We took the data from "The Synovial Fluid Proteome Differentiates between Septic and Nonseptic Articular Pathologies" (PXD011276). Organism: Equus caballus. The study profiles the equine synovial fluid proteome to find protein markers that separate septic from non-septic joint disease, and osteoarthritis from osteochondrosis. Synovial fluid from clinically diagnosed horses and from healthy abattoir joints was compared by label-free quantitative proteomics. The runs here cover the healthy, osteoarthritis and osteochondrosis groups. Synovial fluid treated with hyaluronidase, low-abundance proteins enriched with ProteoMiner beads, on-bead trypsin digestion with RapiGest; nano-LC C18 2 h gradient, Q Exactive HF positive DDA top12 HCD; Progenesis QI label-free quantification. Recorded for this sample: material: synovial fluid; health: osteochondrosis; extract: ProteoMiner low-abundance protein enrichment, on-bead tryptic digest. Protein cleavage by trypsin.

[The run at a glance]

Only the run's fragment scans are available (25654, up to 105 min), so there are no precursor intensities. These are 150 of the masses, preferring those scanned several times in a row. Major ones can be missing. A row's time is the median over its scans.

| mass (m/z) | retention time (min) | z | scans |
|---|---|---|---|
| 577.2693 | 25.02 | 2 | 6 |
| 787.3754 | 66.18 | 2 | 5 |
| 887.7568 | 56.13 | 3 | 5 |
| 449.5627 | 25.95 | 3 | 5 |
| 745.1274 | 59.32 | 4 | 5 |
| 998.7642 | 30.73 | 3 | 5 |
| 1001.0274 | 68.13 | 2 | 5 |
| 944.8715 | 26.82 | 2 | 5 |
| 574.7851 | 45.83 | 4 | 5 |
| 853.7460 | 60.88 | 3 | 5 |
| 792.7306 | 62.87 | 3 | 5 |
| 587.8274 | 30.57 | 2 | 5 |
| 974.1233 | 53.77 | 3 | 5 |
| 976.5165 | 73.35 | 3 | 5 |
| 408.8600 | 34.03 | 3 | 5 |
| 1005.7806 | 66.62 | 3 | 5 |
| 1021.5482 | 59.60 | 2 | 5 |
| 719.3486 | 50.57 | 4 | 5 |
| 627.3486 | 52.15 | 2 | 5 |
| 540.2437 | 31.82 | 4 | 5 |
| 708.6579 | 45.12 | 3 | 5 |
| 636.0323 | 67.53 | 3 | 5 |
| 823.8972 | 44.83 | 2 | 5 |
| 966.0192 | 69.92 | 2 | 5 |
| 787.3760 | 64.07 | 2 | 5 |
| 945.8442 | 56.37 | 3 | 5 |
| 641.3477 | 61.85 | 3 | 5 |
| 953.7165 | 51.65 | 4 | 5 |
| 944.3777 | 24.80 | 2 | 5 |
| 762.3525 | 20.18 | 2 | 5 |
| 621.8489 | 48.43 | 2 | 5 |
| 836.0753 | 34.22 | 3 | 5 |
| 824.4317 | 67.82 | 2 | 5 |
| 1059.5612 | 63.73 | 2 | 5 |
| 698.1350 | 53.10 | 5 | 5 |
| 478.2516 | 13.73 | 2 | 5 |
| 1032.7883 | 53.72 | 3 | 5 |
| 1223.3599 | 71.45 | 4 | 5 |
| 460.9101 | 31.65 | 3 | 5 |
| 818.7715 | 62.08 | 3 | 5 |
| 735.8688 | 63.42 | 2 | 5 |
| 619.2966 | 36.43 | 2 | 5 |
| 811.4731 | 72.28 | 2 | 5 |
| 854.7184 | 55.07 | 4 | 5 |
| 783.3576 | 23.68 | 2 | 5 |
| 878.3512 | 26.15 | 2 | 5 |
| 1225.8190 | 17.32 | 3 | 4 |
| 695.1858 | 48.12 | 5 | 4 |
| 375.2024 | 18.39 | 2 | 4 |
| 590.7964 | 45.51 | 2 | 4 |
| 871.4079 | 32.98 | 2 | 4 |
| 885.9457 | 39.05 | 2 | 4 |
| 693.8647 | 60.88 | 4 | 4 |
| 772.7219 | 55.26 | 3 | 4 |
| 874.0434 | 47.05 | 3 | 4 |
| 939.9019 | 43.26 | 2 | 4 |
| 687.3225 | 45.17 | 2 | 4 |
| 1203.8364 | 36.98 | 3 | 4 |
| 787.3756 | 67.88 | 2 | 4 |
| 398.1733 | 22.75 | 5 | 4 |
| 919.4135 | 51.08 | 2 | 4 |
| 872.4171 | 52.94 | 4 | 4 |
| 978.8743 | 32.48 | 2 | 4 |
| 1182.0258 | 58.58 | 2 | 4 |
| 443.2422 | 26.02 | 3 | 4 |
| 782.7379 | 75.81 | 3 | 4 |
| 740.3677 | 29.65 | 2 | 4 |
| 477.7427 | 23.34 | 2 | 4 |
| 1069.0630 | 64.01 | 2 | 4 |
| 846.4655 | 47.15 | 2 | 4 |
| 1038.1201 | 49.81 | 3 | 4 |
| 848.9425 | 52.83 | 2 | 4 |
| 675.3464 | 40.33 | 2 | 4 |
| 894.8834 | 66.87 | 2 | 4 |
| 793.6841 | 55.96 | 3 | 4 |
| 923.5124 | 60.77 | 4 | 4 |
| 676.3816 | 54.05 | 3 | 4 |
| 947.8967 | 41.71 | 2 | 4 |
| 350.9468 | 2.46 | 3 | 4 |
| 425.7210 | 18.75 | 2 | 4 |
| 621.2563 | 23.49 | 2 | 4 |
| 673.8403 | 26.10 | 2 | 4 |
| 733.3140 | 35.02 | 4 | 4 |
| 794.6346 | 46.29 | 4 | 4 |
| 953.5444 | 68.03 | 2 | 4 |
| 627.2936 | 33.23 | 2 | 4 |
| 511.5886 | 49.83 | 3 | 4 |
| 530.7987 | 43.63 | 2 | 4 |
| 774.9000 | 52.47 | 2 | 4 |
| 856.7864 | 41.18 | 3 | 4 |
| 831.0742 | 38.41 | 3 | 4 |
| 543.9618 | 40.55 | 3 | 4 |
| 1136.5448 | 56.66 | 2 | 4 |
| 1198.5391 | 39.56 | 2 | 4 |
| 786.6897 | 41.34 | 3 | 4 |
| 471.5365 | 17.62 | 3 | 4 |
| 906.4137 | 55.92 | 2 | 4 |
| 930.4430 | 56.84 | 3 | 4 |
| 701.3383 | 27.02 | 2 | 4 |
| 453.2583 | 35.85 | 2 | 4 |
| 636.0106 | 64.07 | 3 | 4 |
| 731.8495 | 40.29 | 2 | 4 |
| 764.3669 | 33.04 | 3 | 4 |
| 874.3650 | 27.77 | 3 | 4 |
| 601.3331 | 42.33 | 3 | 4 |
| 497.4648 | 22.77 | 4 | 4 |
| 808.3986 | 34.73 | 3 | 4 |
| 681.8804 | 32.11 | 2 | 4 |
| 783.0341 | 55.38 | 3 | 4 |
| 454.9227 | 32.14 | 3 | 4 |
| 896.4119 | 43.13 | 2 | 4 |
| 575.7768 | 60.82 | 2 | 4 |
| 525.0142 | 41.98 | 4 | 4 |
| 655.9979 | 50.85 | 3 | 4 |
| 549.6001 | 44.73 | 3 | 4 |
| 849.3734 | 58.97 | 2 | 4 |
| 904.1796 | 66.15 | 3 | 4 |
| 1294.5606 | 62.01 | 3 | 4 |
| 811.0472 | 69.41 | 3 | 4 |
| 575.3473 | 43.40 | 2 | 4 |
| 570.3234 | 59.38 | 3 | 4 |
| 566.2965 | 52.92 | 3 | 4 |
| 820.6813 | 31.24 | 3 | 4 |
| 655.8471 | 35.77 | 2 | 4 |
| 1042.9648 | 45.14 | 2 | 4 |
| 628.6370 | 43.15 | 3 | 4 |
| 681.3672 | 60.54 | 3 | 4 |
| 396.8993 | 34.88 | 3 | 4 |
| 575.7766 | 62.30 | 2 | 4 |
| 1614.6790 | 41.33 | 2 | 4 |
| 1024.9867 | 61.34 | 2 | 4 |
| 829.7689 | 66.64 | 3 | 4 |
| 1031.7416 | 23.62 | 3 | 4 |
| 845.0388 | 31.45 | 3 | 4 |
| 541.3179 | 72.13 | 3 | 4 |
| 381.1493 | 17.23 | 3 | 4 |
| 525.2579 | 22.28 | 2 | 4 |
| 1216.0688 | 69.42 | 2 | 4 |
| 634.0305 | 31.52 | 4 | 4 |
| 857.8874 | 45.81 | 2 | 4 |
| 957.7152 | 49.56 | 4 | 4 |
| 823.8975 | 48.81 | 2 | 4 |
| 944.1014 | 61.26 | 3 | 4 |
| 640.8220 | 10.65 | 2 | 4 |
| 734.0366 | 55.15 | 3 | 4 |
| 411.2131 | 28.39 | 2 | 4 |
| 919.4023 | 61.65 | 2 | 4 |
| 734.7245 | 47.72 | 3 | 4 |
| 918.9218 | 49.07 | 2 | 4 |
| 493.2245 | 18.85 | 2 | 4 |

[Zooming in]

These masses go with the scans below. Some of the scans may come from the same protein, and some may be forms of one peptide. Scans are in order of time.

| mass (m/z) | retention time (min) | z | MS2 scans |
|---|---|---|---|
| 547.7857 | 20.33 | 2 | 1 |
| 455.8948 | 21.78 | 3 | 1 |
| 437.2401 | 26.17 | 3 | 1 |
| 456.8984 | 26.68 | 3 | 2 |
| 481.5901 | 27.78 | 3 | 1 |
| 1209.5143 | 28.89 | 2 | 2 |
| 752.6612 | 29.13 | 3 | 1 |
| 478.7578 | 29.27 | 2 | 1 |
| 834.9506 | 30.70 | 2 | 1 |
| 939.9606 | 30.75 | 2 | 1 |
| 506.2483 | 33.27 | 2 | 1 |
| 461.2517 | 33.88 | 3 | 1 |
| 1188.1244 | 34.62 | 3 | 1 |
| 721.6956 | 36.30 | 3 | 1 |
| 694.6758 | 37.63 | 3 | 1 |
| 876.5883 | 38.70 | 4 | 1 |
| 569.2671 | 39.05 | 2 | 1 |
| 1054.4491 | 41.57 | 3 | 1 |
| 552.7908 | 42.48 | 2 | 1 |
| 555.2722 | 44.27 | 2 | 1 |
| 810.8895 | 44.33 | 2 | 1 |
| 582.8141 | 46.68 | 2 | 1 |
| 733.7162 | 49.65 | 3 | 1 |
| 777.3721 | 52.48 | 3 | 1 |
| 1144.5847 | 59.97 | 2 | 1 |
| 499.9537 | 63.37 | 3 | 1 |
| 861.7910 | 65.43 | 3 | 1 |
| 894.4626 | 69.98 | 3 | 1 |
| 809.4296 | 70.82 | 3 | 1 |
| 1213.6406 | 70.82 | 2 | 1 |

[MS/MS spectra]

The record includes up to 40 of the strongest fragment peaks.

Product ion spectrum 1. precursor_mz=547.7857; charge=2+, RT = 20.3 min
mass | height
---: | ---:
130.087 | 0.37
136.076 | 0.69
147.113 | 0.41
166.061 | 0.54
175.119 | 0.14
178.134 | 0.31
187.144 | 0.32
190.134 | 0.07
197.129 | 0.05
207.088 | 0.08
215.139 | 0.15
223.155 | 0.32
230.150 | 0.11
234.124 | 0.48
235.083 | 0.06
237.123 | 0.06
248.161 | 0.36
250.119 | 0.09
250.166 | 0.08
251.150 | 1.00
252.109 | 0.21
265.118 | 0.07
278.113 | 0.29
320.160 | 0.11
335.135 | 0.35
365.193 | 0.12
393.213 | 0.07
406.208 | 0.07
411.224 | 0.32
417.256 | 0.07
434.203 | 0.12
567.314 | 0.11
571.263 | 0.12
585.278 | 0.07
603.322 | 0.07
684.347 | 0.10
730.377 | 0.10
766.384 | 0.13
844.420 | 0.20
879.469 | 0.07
Labelled peaks: b2 = 251.15, immonium Y = 136.08, y1 = 147.11, y1-NH3 = 130.09, y2 = 248.16, int. NYG = 335.14, y3 = 411.22, a2 = 223.16, int. NY = 278.11, int. HN = 252.11, y7 = 844.42, int. NYGV = 434.20, b3 = 365.19, y5 = 567.31, y2-H2O = 230.15, int. YGV = 320.16, y6 = 730.38, b6 = 684.35, int. NY-CO = 250.12, int. YT = 265.12, b5 = 585.28, y3-H2O = 393.21, int. YT-CO = 237.12
Interpretation: LHNYGVYTK (high)

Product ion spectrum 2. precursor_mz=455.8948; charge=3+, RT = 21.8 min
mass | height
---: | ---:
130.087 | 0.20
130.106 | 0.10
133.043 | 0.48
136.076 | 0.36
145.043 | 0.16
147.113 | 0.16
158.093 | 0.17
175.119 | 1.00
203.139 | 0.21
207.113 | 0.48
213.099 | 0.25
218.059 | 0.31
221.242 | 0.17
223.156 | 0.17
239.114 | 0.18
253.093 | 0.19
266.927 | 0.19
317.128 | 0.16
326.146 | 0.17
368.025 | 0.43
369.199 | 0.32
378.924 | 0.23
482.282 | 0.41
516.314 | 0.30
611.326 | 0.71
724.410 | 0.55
Labelled peaks: y1 = 175.12, y5 = 611.33, y6 = 724.41, a1 = 133.04, y4 = 482.28, y3 = 369.20, b2 = 218.06, int. TH = 239.11, y1-NH3 = 158.09, int. STH = 326.15, b3 = 317.13
Interpretation: C[Carbamidomethyl]GVSTHIEIGHR (high)

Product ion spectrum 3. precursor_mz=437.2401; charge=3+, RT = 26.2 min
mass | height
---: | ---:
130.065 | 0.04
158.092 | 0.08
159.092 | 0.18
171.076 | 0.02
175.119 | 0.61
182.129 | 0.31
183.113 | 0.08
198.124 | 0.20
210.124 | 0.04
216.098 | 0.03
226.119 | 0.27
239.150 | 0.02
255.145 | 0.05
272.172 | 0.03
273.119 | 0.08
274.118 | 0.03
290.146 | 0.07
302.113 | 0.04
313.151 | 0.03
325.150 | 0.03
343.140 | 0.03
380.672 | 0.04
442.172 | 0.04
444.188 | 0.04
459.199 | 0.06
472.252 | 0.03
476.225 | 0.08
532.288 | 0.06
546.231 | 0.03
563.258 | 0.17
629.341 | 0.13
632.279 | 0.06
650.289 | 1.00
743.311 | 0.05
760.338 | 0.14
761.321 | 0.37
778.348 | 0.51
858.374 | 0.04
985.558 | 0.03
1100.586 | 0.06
Labelled peaks: y1 = 175.12, y5 = 629.34, y1-NH3 = 158.09, y4 = 532.29, y2-NH3 = 255.15, b2-H2O = 210.12, y2 = 272.17, b3 = 325.15, y8 = 985.56
Interpretation: QVD[Dehydrated]TVRPPYPR (low)

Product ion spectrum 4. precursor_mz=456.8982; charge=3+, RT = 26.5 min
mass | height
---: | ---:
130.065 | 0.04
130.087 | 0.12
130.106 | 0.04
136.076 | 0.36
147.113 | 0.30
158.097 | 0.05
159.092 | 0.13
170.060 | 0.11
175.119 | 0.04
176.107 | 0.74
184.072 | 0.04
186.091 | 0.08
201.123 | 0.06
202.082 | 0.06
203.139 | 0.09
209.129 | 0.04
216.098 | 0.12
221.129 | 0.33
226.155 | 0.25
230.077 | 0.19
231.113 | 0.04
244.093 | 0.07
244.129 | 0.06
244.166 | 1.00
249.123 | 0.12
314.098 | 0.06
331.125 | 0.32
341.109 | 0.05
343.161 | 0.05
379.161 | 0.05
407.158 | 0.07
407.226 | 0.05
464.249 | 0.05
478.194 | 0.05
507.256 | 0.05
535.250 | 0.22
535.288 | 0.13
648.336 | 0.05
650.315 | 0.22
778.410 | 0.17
Labelled peaks: y2 = 244.17, immonium Y = 136.08, a2 = 221.13, int. TND = 331.13, y1 = 147.11, y2-H2O = 226.16, y6 = 650.32, int. ND = 230.08, y7 = 778.41, y5 = 535.29, y1-NH3 = 130.09, int. TN = 216.10, b2 = 249.12, int. DAG = 244.09, int. DAGY = 407.16, int. ND-CO = 202.08, int. KD = 244.13, y4 = 464.25, b4 = 478.19, y3 = 407.23, int. NDI = 343.16, b2-H2O = 231.11
Interpretation: FTNDIKDAGYPK (high)

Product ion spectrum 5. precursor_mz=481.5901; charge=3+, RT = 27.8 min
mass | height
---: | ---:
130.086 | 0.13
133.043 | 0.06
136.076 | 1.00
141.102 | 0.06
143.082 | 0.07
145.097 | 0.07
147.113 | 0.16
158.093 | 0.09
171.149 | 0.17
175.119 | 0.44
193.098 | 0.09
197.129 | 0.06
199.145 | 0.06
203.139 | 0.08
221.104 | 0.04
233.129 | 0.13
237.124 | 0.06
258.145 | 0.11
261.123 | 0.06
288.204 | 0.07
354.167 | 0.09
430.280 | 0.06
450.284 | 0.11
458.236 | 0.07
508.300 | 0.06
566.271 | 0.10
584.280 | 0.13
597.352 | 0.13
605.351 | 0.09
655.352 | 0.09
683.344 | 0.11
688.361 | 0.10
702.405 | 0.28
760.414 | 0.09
Labelled peaks: immonium Y = 136.08, y1 = 175.12, b5 = 584.28, y4 = 597.35, y3 = 450.28, b6 = 683.34, b5-H2O = 566.27, a6 = 655.35, y1-NH3 = 158.09, y5 = 760.41
Interpretation: NRPESVYFFKR (high)

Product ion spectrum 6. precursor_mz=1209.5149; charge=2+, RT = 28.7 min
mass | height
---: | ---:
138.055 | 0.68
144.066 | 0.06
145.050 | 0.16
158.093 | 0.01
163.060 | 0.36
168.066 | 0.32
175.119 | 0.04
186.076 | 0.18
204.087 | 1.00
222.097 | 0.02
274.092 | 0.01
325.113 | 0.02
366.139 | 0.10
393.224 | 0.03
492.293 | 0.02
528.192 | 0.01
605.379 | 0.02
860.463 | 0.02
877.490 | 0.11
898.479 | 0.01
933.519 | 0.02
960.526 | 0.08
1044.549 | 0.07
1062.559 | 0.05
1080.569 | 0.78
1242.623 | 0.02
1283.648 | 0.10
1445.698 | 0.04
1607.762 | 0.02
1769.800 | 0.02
Labelled peaks: ox HexNAc = 204.09, Y1 = 1080.57, ox HexNAc fragment = 138.06, ox HexNAc-2H2O = 168.07, ox HexNAc-H2O = 186.08, Y0 = 877.49, ox HexHexNAc = 366.14, Y2 = 1283.65, ox HexNAc fragment = 144.07, y1 = 175.12, Y3 = 1445.70, y3 = 393.22, Y4 = 1607.76, Y5 = 1769.80, y5 = 605.38, y4 = 492.29, ox Hex2HexNAc = 528.19, y1-NH3 = 158.09
Interpretation: N[Glycan:HexNAc2Hex7]GTLVAFR (fairly high)

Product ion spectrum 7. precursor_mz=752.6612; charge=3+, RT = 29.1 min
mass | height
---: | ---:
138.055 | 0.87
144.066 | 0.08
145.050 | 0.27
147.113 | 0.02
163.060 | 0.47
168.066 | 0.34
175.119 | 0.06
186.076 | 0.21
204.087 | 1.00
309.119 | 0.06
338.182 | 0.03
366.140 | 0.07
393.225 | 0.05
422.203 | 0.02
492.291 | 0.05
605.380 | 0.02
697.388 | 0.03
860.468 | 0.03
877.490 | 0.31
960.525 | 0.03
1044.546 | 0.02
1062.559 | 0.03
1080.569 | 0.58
Labelled peaks: ox HexNAc = 204.09, ox HexNAc fragment = 138.06, Y1 = 1080.57, ox HexNAc-2H2O = 168.07, Y0 = 877.49, ox HexNAc-H2O = 186.08, ox HexNAc fragment = 144.07, ox HexHexNAc = 366.14, y1 = 175.12, y3 = 393.23, y4 = 492.29, y5 = 605.38
Interpretation: N[Glycan:HexNAc2Hex6]GTLVAFR (fairly high)

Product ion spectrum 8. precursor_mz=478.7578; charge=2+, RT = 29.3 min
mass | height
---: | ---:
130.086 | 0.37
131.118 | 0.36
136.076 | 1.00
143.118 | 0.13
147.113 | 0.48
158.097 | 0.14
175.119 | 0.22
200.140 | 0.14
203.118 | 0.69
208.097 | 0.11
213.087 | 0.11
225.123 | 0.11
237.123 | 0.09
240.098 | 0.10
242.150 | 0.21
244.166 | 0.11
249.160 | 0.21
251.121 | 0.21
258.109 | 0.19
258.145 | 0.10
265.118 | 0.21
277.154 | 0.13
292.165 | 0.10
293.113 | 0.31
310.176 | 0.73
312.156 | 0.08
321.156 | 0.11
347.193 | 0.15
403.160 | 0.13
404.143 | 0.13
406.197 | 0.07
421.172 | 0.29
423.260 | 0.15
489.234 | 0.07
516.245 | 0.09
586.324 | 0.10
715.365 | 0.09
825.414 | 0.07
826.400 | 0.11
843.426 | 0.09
Labelled peaks: immonium Y = 136.08, y2 = 310.18, y1 = 147.11, y1-NH3 = 130.09, int. Q[Deamidated]Y = 293.11, int. QQ[Deamidated]Y = 421.17, int. YI-CO = 249.16, int. Q[Deamidated]Y-CO = 265.12, b2 = 242.15, int. QQ[Deamidated] = 258.11, y3 = 423.26, int. YI = 277.15, y6-NH3 = 826.40, b2-NH3 = 225.12, y2-H2O = 292.17, y4 = 586.32, y5 = 715.37, b4-H2O = 516.25, y6 = 843.43, int. Q[Deamidated]YI = 406.20
Interpretation: IQQ[Deamidated]YIYK (high)

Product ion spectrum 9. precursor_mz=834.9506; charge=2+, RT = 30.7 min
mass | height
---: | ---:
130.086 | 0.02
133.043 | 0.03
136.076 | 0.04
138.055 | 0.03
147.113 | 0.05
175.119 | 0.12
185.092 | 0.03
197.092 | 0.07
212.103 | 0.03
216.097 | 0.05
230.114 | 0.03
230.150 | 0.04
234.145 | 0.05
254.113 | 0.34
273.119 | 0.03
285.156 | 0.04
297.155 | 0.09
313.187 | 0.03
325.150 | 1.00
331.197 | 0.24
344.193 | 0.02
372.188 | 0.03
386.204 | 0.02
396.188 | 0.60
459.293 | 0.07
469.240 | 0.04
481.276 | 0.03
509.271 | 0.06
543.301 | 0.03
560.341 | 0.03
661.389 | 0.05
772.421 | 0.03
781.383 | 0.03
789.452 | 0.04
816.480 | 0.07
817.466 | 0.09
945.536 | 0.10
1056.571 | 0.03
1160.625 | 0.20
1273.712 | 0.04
Labelled peaks: none made
Interpretation: none found

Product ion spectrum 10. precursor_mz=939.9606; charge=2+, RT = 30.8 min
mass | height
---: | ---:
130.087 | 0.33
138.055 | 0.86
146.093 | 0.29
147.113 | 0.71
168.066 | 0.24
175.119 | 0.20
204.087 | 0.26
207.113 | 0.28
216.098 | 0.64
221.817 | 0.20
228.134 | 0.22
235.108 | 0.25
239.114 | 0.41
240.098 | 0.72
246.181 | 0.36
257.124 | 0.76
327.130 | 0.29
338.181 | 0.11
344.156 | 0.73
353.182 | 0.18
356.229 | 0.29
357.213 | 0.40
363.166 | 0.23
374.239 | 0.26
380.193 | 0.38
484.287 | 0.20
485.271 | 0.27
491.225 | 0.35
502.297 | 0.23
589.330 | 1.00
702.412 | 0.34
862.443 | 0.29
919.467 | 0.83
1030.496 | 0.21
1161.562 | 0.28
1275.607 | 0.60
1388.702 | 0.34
Labelled peaks: y5 = 589.33, y8 = 919.47, int. QQ = 257.12, int. SQQ = 344.16, y1 = 147.11, int. SQ = 216.10, y11 = 1275.61, y3-NH3 = 357.21, y2 = 246.18, b4 = 491.23, y12 = 1388.70, y6 = 702.41, y1-NH3 = 130.09, y7 = 862.44, y3-H2O = 356.23, a2 = 207.11, y10 = 1161.56, y4-NH3 = 485.27, y3 = 374.24, b2 = 235.11, y4 = 502.30, b3 = 363.17, int. LN = 228.13, y9-NH3 = 1030.50, y4-H2O = 484.29
Interpretation: FSQQLNNQGC[Carbamidomethyl]LSQQVK (high)

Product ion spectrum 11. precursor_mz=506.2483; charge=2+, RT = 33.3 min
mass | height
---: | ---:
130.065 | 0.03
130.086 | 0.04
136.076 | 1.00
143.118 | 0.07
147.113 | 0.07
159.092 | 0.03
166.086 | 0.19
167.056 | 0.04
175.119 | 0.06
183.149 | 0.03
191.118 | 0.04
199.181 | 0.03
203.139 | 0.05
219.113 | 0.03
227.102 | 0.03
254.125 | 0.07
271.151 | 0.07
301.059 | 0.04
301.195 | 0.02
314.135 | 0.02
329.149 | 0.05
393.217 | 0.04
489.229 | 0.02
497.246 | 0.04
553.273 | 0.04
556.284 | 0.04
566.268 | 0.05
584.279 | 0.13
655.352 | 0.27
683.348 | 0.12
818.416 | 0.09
Against scan 5, this peptide measures about 431.27 Da lighter. Shared peaks include that scan's b5 and b6. Shifted by that mass: that scan's y4 to 166.09 (y1 here), y5 to 329.15 (y2 here).
Labelled peaks: immonium Y = 136.08, a6 = 655.35, y1 = 166.09, b5 = 584.28, b6 = 683.35, b2-NH3 = 254.13, b2 = 271.15, b5-H2O = 566.27, y2 = 329.15, b4 = 497.25, a5 = 556.28, int. PE = 227.10, int. PES = 314.14
Interpretation: NRPESVYF (high)

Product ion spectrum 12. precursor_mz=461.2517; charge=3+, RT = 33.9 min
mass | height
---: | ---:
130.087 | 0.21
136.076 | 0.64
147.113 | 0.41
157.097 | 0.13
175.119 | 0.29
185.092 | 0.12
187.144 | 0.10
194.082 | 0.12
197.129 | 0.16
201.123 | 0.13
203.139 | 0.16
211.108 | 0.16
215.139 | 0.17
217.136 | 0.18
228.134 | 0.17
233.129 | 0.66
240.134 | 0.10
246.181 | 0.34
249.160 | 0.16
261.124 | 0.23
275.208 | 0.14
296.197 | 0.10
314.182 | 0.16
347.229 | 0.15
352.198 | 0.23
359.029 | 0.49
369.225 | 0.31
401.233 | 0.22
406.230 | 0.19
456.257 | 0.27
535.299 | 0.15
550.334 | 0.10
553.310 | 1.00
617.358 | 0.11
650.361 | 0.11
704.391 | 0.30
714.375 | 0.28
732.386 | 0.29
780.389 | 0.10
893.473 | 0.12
Labelled peaks: y5 = 553.31, y3 = 369.23, a6 = 704.39, y1 = 175.12, b6 = 732.39, b6-H2O = 714.38, y4 = 456.26, y3-NH3 = 352.20, b3 = 401.23, a2 = 217.14, y5-H2O = 535.30, y6 = 650.36
Interpretation: MLRPFSPPSPPR (high)

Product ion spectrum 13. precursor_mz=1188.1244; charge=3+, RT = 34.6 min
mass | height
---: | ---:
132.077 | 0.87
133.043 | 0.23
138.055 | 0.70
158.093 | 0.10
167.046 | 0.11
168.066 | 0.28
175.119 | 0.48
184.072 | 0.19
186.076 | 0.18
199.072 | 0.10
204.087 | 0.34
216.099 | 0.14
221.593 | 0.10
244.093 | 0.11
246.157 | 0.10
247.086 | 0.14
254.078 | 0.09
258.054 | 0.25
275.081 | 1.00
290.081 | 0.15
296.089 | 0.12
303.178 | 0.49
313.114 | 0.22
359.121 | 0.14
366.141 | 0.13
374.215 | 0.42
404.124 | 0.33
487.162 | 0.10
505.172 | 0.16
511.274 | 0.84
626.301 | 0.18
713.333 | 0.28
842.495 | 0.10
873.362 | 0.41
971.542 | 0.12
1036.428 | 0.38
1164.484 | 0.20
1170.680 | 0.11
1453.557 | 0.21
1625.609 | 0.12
Labelled peaks: b2 = 275.08, y5 = 511.27, y3 = 303.18, y1 = 175.12, y4 = 374.22, y8 = 873.36, y9 = 1036.43, b3 = 404.12, y7 = 713.33, b2-NH3 = 258.05, immonium C(cam) = 133.04, y12 = 1453.56, y10 = 1164.48, y6 = 626.30, b4 = 505.17, int. C[Carbamidomethyl]E = 290.08, int. TN = 216.10, a2 = 247.09, int. DDQ = 359.12, y14 = 1625.61, int. DQ = 244.09, y1-NH3 = 158.09, y2 = 246.16, b4-H2O = 487.16
Interpretation: NC[Carbamidomethyl]ETNTDDQLIC[Carbamidomethyl]MNNNGDC[Carbamidomethyl]EQYC[Carbamidomethyl]SDHAGAR (high)

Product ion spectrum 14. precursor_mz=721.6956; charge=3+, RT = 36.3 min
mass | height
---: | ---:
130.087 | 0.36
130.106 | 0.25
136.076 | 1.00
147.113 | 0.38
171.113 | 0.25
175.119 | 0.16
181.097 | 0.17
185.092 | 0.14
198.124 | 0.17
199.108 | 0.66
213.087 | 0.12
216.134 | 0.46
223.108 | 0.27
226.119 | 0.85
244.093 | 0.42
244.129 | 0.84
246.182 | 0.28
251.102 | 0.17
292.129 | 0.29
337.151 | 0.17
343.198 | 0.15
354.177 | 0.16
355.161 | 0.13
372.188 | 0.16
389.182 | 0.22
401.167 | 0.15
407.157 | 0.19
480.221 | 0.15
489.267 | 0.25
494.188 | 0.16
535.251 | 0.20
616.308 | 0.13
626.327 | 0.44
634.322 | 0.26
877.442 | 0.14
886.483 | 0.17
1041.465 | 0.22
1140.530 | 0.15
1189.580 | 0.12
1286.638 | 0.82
Labelled peaks: immonium Y = 136.08, b2-H2O = 226.12, b2 = 244.13, y11 = 1286.64, a2 = 216.13, y5 = 626.33, int. QD = 244.09, y1 = 147.11, y1-NH3 = 130.09, int. YQ = 292.13, y2 = 246.18, int. SY-CO = 223.11, y4 = 489.27, b3-H2O = 389.18, b4 = 535.25, int. YQD = 407.16, int. SY = 251.10, y7 = 886.48, int. SYQD = 494.19, int. QDK = 372.19, int. PSTD = 401.17, int. HNEV = 480.22, int. DKV = 343.20, int. PS = 185.09, b7 = 877.44, y10 = 1189.58
Interpretation: [Carbamidomethyl]-VSYQDKVPSTDFLHNEVK (medium)

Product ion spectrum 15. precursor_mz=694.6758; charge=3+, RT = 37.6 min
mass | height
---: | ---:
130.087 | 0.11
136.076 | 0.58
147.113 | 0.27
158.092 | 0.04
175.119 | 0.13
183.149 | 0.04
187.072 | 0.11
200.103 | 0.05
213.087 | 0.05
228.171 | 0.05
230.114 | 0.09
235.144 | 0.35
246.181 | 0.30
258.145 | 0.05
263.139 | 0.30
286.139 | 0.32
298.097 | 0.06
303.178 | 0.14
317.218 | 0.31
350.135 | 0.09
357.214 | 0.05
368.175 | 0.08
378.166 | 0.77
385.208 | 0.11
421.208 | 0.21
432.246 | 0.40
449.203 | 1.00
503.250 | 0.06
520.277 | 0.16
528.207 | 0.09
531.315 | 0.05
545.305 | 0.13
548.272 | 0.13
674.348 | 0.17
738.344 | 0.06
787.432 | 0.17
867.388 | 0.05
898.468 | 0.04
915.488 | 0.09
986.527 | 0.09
Labelled peaks: y6 = 787.43, y5 = 674.35, y2 = 303.18, y1 = 175.12, y4 = 545.31, y8 = 986.53, b4 = 528.21, y7 = 915.49, b3 = 368.18, b6 = 738.34, b7 = 867.39, y7-NH3 = 898.47, y1-NH3 = 158.09
Interpretation: MVHC[Carbamidomethyl]PIETQAQLELEQR (high)

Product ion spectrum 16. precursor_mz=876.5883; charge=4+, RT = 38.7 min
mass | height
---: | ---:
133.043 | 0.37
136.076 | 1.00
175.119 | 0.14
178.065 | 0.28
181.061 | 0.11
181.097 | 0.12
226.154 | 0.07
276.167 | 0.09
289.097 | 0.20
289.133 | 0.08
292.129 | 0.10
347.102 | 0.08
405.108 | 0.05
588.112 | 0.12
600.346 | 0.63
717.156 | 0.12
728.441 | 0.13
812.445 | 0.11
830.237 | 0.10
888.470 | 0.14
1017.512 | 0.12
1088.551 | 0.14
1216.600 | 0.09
Labelled peaks: immonium Y = 136.08, y5 = 600.35, a1 = 133.04, b2 = 289.10, y9 = 1088.55, y1 = 175.12, y7 = 888.47, y6 = 728.44, y8 = 1017.51, b5 = 717.16, b4 = 588.11, int. YQ = 292.13, b6 = 830.24, y10 = 1216.60, y2 = 276.17, int. C[Carbamidomethyl]K = 289.13, int. C[Carbamidomethyl]AD = 347.10, int. KP = 226.15
Interpretation: C[Carbamidomethyl]QC[Carbamidomethyl]DELC[Carbamidomethyl]SYYQSC[Carbamidomethyl]C[Carbamidomethyl]ADYQAEC[Carbamidomethyl]KPQVTR with an aluminium ion in place of three protons (+23.958 Da) (unlocalised) (low)

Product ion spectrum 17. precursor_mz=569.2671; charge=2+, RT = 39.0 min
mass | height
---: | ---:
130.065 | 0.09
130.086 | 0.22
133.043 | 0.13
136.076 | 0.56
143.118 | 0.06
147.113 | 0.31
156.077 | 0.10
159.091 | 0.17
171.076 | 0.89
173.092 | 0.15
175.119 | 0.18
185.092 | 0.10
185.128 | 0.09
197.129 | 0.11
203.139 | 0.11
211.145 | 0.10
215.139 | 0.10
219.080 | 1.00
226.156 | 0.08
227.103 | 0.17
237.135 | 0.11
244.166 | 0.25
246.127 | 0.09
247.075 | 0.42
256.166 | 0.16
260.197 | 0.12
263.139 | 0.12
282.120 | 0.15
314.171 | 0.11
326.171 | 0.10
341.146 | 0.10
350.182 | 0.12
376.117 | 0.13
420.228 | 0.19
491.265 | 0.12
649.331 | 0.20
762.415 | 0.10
Labelled peaks: a2 = 219.08, b2 = 247.08, y1 = 147.11, y1-NH3 = 130.09, y6 = 649.33, y3 = 420.23, immonium C(cam) = 133.04, b3 = 376.12, y2 = 260.20, y4 = 491.27, y7 = 762.42
Interpretation: DMELGTAC[Carbamidomethyl]LK (high)

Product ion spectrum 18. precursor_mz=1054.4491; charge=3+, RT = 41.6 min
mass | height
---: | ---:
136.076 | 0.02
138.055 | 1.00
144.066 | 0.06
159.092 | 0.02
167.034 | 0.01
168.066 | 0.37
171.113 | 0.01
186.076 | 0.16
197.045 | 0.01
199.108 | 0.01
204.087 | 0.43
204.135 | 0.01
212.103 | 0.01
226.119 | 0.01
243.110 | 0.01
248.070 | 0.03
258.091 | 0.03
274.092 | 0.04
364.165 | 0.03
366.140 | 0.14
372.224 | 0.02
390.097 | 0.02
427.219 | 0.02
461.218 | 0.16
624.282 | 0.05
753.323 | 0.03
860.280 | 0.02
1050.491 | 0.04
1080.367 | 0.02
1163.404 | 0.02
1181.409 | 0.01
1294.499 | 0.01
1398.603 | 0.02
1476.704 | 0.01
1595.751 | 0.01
Labelled peaks: y4 = 461.22, y5 = 624.28, y9 = 1050.49, y3 = 364.17, y6 = 753.32, b2 = 248.07, immonium Y = 136.08, y12 = 1398.60, b9-H2O = 1163.40, b6 = 860.28, b8 = 1080.37, immonium W = 159.09, b9 = 1181.41, y2 = 204.14, b10 = 1294.50
Interpretation: SC[Carbamidomethyl]WC[Carbamidomethyl]HEGYTLQANGVSC[Carbamidomethyl]TPTVEYPC[Carbamidomethyl]GK (fairly high)

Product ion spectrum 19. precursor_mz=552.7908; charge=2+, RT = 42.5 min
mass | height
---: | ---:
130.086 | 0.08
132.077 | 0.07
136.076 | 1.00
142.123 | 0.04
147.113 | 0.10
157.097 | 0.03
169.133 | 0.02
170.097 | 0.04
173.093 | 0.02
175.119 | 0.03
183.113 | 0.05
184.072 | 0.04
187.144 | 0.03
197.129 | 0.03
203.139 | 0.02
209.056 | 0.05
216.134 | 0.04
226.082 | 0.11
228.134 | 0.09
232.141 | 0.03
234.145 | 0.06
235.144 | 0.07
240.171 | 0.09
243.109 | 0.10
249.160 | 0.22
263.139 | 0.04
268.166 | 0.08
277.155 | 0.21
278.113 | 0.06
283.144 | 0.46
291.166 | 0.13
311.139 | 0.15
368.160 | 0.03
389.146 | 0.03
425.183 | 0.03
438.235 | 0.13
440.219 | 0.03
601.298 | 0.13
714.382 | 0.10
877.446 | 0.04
Labelled peaks: immonium Y = 136.08, int. YF-CO = 283.14, int. YI-CO = 249.16, int. YI = 277.16, int. YF = 311.14, y4 = 438.24, y5 = 601.30, y3 = 291.17, y1 = 147.11, y6 = 714.38, b3 = 228.13, y1-NH3 = 130.09, int. VY-CO = 235.14, y2 = 234.15, y7 = 877.45, int. VY = 263.14, y2-H2O = 216.13, int. YFG = 368.16, int. YIY = 440.22
Interpretation: GAVYIYFGSK (high)

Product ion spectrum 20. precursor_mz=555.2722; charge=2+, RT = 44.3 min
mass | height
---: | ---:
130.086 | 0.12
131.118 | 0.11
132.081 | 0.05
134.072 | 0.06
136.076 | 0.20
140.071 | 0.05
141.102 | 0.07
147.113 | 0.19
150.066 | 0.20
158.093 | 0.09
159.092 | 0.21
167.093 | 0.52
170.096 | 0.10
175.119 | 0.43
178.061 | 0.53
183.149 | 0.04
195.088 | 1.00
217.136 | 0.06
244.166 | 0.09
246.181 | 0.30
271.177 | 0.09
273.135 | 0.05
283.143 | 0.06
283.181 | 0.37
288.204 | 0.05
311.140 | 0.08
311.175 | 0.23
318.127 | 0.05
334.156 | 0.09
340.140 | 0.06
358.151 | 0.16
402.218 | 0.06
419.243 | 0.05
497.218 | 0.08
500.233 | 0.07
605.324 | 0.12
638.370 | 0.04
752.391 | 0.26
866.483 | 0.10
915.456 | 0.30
Labelled peaks: b2 = 195.09, a2 = 167.09, y1 = 175.12, y6 = 915.46, y5 = 752.39, immonium W = 159.09, immonium Y = 136.08, b3 = 358.15, y4 = 605.32, y2-NH3 = 271.18, int. FW = 334.16, y1-NH3 = 158.09, int. YFW = 497.22, int. YF = 311.14, b3-H2O = 340.14, y3-NH3 = 402.22, int. YF-CO = 283.14, y2 = 288.20, int. WM = 318.13, y3 = 419.24
Interpretation: GHYFWMLR (high)

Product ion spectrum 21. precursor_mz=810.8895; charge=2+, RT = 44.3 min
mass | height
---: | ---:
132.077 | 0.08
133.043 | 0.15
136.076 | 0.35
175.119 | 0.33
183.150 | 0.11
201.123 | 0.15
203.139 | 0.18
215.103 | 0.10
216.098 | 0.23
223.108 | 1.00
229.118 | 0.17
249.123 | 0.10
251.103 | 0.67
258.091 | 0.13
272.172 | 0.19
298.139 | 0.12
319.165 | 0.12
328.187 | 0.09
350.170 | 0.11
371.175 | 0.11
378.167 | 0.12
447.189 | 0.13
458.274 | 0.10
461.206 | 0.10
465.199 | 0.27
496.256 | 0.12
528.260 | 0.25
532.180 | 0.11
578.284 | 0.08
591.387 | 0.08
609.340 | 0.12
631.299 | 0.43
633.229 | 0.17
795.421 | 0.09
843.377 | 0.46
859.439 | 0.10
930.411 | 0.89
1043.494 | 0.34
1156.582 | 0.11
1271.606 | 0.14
Labelled peaks: a2 = 223.11, y8 = 930.41, b2 = 251.10, y7 = 843.38, y5 = 631.30, immonium Y = 136.08, y9 = 1043.49, y1 = 175.12, b4 = 465.20, y2 = 272.17, int. DL = 229.12, int. IS = 201.12, immonium C(cam) = 133.04, y11 = 1271.61, b4-H2O = 447.19, int. YVD = 378.17, y10 = 1156.58, b3 = 350.17, int. VD = 215.10, int. VDL = 328.19, b5 = 578.28
Interpretation: SYVDLISPDC[Carbamidomethyl]QAPR (high)

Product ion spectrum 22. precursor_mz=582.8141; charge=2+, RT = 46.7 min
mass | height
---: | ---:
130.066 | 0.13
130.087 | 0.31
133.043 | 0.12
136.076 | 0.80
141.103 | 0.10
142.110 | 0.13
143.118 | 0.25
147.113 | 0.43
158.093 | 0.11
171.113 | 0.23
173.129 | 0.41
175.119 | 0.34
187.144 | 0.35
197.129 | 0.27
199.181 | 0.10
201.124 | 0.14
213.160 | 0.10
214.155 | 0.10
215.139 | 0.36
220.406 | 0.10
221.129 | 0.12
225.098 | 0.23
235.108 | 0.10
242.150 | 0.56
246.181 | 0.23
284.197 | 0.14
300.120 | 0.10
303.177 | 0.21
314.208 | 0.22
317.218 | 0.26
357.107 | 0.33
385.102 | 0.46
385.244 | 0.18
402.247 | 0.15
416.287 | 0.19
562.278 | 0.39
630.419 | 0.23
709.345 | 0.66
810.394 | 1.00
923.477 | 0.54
Labelled peaks: y7 = 810.39, y6 = 709.35, b3 = 242.15, y8 = 923.48, y5 = 562.28, y1 = 175.12, y3 = 303.18, int. GILT = 385.24, y4 = 402.25, int. GIL = 284.20, immonium C(cam) = 133.04, y1-NH3 = 158.09, a3 = 214.16
Interpretation: AGILTFC[Carbamidomethyl]VGAR (high)

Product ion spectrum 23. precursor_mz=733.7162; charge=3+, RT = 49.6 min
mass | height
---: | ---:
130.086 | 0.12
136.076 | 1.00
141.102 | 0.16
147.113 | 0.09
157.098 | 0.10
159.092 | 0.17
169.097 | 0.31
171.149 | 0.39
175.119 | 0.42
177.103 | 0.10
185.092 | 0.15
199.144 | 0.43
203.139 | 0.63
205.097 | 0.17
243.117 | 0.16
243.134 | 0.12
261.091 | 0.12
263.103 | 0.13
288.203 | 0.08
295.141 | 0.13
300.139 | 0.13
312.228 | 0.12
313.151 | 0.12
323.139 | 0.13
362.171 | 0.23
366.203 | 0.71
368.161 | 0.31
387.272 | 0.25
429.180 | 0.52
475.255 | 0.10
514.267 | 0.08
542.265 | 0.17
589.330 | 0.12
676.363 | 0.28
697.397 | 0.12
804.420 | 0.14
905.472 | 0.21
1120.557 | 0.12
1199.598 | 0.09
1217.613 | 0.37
Labelled peaks: int. EPAM = 429.18, b2 = 199.14, y1 = 175.12, a2 = 171.15, y11 = 1217.61, y6 = 676.36, y3 = 387.27, y8 = 905.47, int. PAMEI = 542.27, y7 = 804.42, int. PSQ-H2O = 295.14, int. PAM = 300.14, int. PSQ = 313.15, y10 = 1120.56, y5 = 589.33, b3 = 312.23, y11-H2O = 1199.60, y2 = 288.20
Interpretation: VVLEPAMEIPSQTQSSDVIR (high)

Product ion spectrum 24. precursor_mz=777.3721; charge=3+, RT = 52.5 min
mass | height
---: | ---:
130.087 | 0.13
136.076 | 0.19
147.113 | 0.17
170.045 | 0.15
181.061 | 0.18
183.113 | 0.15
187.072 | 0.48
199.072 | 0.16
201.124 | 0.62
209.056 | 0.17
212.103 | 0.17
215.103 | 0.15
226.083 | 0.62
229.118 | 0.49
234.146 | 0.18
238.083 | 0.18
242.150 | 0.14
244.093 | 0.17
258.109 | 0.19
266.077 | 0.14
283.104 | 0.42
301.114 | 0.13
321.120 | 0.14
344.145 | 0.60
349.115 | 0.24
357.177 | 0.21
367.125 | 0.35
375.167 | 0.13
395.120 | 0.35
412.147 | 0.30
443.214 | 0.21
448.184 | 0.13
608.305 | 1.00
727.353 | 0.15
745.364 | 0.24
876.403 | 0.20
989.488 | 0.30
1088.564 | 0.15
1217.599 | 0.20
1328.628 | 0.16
Labelled peaks: y5 = 608.31, b2-H2O = 226.08, int. EV-CO = 201.12, int. EVD = 344.15, int. EV = 229.12, int. GE = 187.07, b3-H2O = 283.10, y8 = 989.49, b4-H2O = 412.15, y6 = 745.36, int. DIQ = 357.18, int. VDLD = 443.21, y7 = 876.40, y10 = 1217.60, immonium Y = 136.08, int. QE = 258.11, y2 = 234.15, y1 = 147.11, b2 = 244.09, int. PN = 212.10, y11-NH3 = 1328.63, y9 = 1088.56, int. VD = 215.10, y6-H2O = 727.35, int. IQ = 242.15, y1-NH3 = 130.09, int. PNY = 375.17, b3 = 301.11
Interpretation: ENGEVDLDIQEVIMHPNYSK (high)

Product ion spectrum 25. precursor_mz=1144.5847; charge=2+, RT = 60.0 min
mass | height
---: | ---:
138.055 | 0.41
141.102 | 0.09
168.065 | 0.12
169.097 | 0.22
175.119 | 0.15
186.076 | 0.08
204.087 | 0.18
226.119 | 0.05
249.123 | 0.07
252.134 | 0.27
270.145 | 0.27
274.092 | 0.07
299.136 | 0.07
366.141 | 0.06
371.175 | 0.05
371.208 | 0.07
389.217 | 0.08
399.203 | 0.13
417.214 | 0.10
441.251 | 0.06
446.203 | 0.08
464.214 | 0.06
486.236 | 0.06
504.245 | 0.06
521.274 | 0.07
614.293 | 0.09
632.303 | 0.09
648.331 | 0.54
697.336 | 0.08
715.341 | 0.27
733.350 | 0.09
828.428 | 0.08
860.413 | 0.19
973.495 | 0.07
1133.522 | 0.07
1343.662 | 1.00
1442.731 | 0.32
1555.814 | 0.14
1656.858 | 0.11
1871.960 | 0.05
Labelled peaks: y12 = 1343.66, y6 = 648.33, y13 = 1442.73, b3 = 270.15, b7-H2O = 715.34, b3-H2O = 252.13, b2 = 169.10, y8 = 860.41, y1 = 175.12, y14 = 1555.81, b4-H2O = 399.20, y15 = 1656.86, b4 = 417.21, b6-H2O = 614.29, b7 = 733.35, a2 = 141.10, b6 = 632.30, a4 = 389.22, b8-H2O = 828.43, y10 = 1133.52, int. TF = 249.12, y9 = 973.50, int. TFSQ = 464.21, b5 = 504.25, b5-H2O = 486.24, int. PIC[Carbamidomethyl] = 371.18, y17 = 1871.96
Interpretation: PATFSQTIVPIC[Carbamidomethyl]LPDSGLSER (high)

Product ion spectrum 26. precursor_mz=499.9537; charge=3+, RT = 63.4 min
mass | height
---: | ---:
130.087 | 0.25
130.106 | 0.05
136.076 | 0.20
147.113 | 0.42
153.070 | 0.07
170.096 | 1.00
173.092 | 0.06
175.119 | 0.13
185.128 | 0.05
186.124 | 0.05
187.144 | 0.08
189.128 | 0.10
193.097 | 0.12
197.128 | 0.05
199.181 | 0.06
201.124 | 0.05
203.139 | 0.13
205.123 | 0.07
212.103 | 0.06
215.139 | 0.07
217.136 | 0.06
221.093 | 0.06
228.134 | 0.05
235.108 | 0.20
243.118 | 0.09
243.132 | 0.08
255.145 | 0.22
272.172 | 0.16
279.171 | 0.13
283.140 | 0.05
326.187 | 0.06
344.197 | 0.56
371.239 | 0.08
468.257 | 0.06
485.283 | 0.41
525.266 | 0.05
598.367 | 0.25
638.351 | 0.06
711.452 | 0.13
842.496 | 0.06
Labelled peaks: y4 = 485.28, y5 = 598.37, y2-NH3 = 255.15, y2 = 272.17, y1 = 175.12, y6 = 711.45, y3 = 371.24, y4-NH3 = 468.26, b7-H2O = 638.35, y7 = 842.50, b3-H2O = 212.10, y3²⁺ = 186.12, b6-H2O = 525.27, b4-H2O = 283.14
Interpretation: GATALELMLINVPR (high)

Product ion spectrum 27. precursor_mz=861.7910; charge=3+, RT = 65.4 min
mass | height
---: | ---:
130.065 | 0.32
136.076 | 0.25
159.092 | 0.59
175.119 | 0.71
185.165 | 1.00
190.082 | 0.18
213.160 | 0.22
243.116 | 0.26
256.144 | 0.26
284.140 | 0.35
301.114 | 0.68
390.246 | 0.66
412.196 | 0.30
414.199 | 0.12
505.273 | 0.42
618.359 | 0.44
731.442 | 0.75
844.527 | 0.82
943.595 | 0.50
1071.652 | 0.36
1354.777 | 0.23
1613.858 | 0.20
Labelled peaks: a2 = 185.17, y7 = 844.53, y6 = 731.44, y1 = 175.12, int. N[Deamidated]GQ = 301.11, y3 = 390.25, immonium W = 159.09, y8 = 943.60, y5 = 618.36, y4 = 505.27, y9 = 1071.65, int. PW = 284.14, int. PWQ = 412.20, int. PW-CO = 256.14, y11 = 1354.78, b2 = 213.16, y14 = 1613.86, int. N[Deamidated]GQL = 414.20
Interpretation: LVN[Deamidated]GQLTGWGDSPWQVILLDSKR (fairly high)

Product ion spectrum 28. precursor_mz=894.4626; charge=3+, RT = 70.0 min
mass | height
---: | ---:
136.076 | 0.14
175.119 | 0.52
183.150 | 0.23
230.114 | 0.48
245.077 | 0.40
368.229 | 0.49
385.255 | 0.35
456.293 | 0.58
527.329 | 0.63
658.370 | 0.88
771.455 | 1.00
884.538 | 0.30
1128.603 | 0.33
Labelled peaks: y7 = 771.46, y6 = 658.37, y5 = 527.33, y4 = 456.29, y1 = 175.12, y3-NH3 = 368.23, int. DE = 245.08, y3 = 385.26, y10 = 1128.60, y8 = 884.54
Interpretation: FGGVLHLSDLDNDGLDEIIMAAPLR (fairly high)

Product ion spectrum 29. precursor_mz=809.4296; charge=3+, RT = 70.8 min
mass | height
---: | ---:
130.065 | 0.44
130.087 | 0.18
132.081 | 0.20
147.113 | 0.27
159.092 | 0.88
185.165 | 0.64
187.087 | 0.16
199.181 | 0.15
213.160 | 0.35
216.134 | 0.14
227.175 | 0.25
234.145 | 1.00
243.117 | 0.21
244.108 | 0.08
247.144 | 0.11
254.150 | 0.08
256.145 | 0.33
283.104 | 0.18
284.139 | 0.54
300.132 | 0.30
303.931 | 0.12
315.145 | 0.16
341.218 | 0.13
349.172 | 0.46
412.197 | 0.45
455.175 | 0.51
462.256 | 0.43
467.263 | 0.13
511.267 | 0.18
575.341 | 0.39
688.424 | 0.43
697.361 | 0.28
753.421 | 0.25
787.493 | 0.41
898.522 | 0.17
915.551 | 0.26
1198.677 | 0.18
Labelled peaks: y2 = 234.15, immonium W = 159.09, a2 = 185.17, int. PW = 284.14, y3 = 349.17, int. PWQ = 412.20, y6 = 688.42, y4 = 462.26, y7 = 787.49, y5 = 575.34, b2 = 213.16, int. PW-CO = 256.15, int. NGQ = 300.13, y1 = 147.11, y8 = 915.55, int. IL = 227.18, y1-NH3 = 130.09, int. PWQV = 511.27, y10 = 1198.68, y8-NH3 = 898.52, int. WQ = 315.15, int. IL-CO = 199.18, y2-H2O = 216.13, int. QVI = 341.22, int. GW = 244.11
Interpretation: LVNGQLTGWGDSPWQVILLDSK (fairly high)

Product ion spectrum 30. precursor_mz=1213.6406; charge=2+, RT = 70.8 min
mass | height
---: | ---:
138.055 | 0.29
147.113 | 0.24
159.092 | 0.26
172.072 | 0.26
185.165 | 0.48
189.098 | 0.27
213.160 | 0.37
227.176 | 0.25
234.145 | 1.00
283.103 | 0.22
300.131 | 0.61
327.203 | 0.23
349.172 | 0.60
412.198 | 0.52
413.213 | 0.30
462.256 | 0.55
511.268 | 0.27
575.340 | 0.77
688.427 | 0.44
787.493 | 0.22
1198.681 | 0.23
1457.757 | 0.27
The same neutral mass as scan 29, in a different charge state and at about the same time. The peaks in common include scan 29's y1, y2, y3, y4, y5, y6, y7 and y10.
Labelled peaks: y2 = 234.15, y5 = 575.34, int. NGQ = 300.13, y3 = 349.17, y4 = 462.26, int. PWQ = 412.20, a2 = 185.17, y6 = 688.43, b2 = 213.16, int. NGQL = 413.21, int. PWQV = 511.27, y13 = 1457.76, int. NG = 172.07, immonium W = 159.09, int. IL = 227.18, y1 = 147.11, y10 = 1198.68, b3 = 327.20, y7 = 787.49
Interpretation: LVNGQLTGWGDSPWQVILLDSK (high)

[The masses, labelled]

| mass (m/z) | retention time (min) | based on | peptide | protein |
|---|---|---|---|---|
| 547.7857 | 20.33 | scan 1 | LHNYGVYTK | PROC |
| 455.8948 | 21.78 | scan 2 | C[Carbamidomethyl]GVSTHIEIGHR | GPLD1 |
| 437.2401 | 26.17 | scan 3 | QVD[Dehydrated]TVRPPYPR (uncertain) | VTN, if the peptide is right |
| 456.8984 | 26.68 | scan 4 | FTNDIKDAGYPK | SMB domain-containing protein (F6VTD3) |
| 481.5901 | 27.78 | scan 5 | NRPESVYFFKR | SMB domain-containing protein (F6VTD3) |
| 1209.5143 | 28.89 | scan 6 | N[Glycan:HexNAc2Hex7]GTLVAFR | SMB domain-containing protein (F6VTD3) |
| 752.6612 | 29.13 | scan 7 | N[Glycan:HexNAc2Hex6]GTLVAFR | SMB domain-containing protein (F6VTD3) |
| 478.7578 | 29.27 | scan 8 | IQQ[Deamidated]YIYK | SMB domain-containing protein (F6VTD3) |
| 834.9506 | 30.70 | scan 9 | unknown | - |
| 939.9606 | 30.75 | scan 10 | FSQQLNNQGC[Carbamidomethyl]LSQQVK | A2M |
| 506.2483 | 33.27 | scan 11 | NRPESVYF | SMB domain-containing protein (F6VTD3) |
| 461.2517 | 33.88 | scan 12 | MLRPFSPPSPPR | SMB domain-containing protein (F6VTD3) |
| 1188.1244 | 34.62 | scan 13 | NC[Carbamidomethyl]ETNTDDQLIC[Carbamidomethyl]MNNNGDC[Carbamidomethyl]EQYC[Carbamidomethyl]SDHAGAR | Coagulation factor VII (F7ABW7) |
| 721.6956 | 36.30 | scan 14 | [Carbamidomethyl]-VSYQDKVPSTDFLHNEVK (uncertain) | SMB domain-containing protein (F6VTD3), if the peptide is right |
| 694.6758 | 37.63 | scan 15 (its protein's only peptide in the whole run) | MVHC[Carbamidomethyl]PIETQAQLELEQR | RARRES2 (rests on one peptide) |
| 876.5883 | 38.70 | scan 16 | C[Carbamidomethyl]QC[Carbamidomethyl]DELC[Carbamidomethyl]SYYQSC[Carbamidomethyl]C[Carbamidomethyl]ADYQAEC[Carbamidomethyl]KPQVTR, carrying an aluminium ion in place of three protons (+23.958 Da) at an undetermined site (only a guess) | VTN, if the peptide is right |
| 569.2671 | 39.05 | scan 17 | DMELGTAC[Carbamidomethyl]LK | TCN2 |
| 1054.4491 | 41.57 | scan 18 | SC[Carbamidomethyl]WC[Carbamidomethyl]HEGYTLQANGVSC[Carbamidomethyl]TPTVEYPC[Carbamidomethyl]GK | Coagulation factor VII (F7ABW7) |
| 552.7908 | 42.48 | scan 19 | GAVYIYFGSK | GPLD1 |
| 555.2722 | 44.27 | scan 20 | GHYFWMLR | SMB domain-containing protein (F6VTD3) |
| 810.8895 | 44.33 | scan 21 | SYVDLISPDC[Carbamidomethyl]QAPR | TCN2 |
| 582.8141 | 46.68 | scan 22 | AGILTFC[Carbamidomethyl]VGAR | COL6A3 |
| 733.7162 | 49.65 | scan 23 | VVLEPAMEIPSQTQSSDVIR | TCN2 |
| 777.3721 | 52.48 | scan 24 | ENGEVDLDIQEVIMHPNYSK | PROC |
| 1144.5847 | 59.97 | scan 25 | PATFSQTIVPIC[Carbamidomethyl]LPDSGLSER | PROC |
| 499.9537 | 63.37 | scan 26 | GATALELMLINVPR | Coagulation factor VII (F7ABW7) |
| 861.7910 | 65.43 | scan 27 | LVN[Deamidated]GQLTGWGDSPWQVILLDSKR | PROC |
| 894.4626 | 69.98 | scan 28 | FGGVLHLSDLDNDGLDEIIMAAPLR | GPLD1 |
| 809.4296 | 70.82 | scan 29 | LVNGQLTGWGDSPWQVILLDSK | PROC |
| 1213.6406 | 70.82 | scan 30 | LVNGQLTGWGDSPWQVILLDSK | PROC |

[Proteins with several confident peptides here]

- Scans 1, 24, 25, 27, 29 and 30: 5 peptides of Vitamin K-dependent protein C (PROC, A0A3Q2HDL4). These scans cover residues 233-255, 295-314, 329-349 and 446-454 of its 478 residues.
- Scans 2, 19 and 28: 3 peptides of Phosphatidylinositol-glycan-specific phospholipase D (GPLD1, A0A9L0RLW0). These scans cover residues 31-42, 491-500 and 726-750 of its 848 residues.
- Scans 4, 5, 6, 7, 8, 11, 12 and 20: 7 peptides of SMB domain-containing protein (F6VTD3). These scans cover residues 125-149, 185-196, 220-230 and 234-240 of its 374 residues. Scan 14 may belong here too.
- Scans 13, 18 and 26: 3 peptides of Coagulation factor VII (F7, F7ABW7). These scans cover residues 120-149, 151-177 and 331-344 of its 446 residues.
- Scans 17, 21 and 23: 3 peptides of Transcobalamin-2 (TCN2, A0A9L0TR27). These scans cover residues 470-479 and 510-543 of its 639 residues.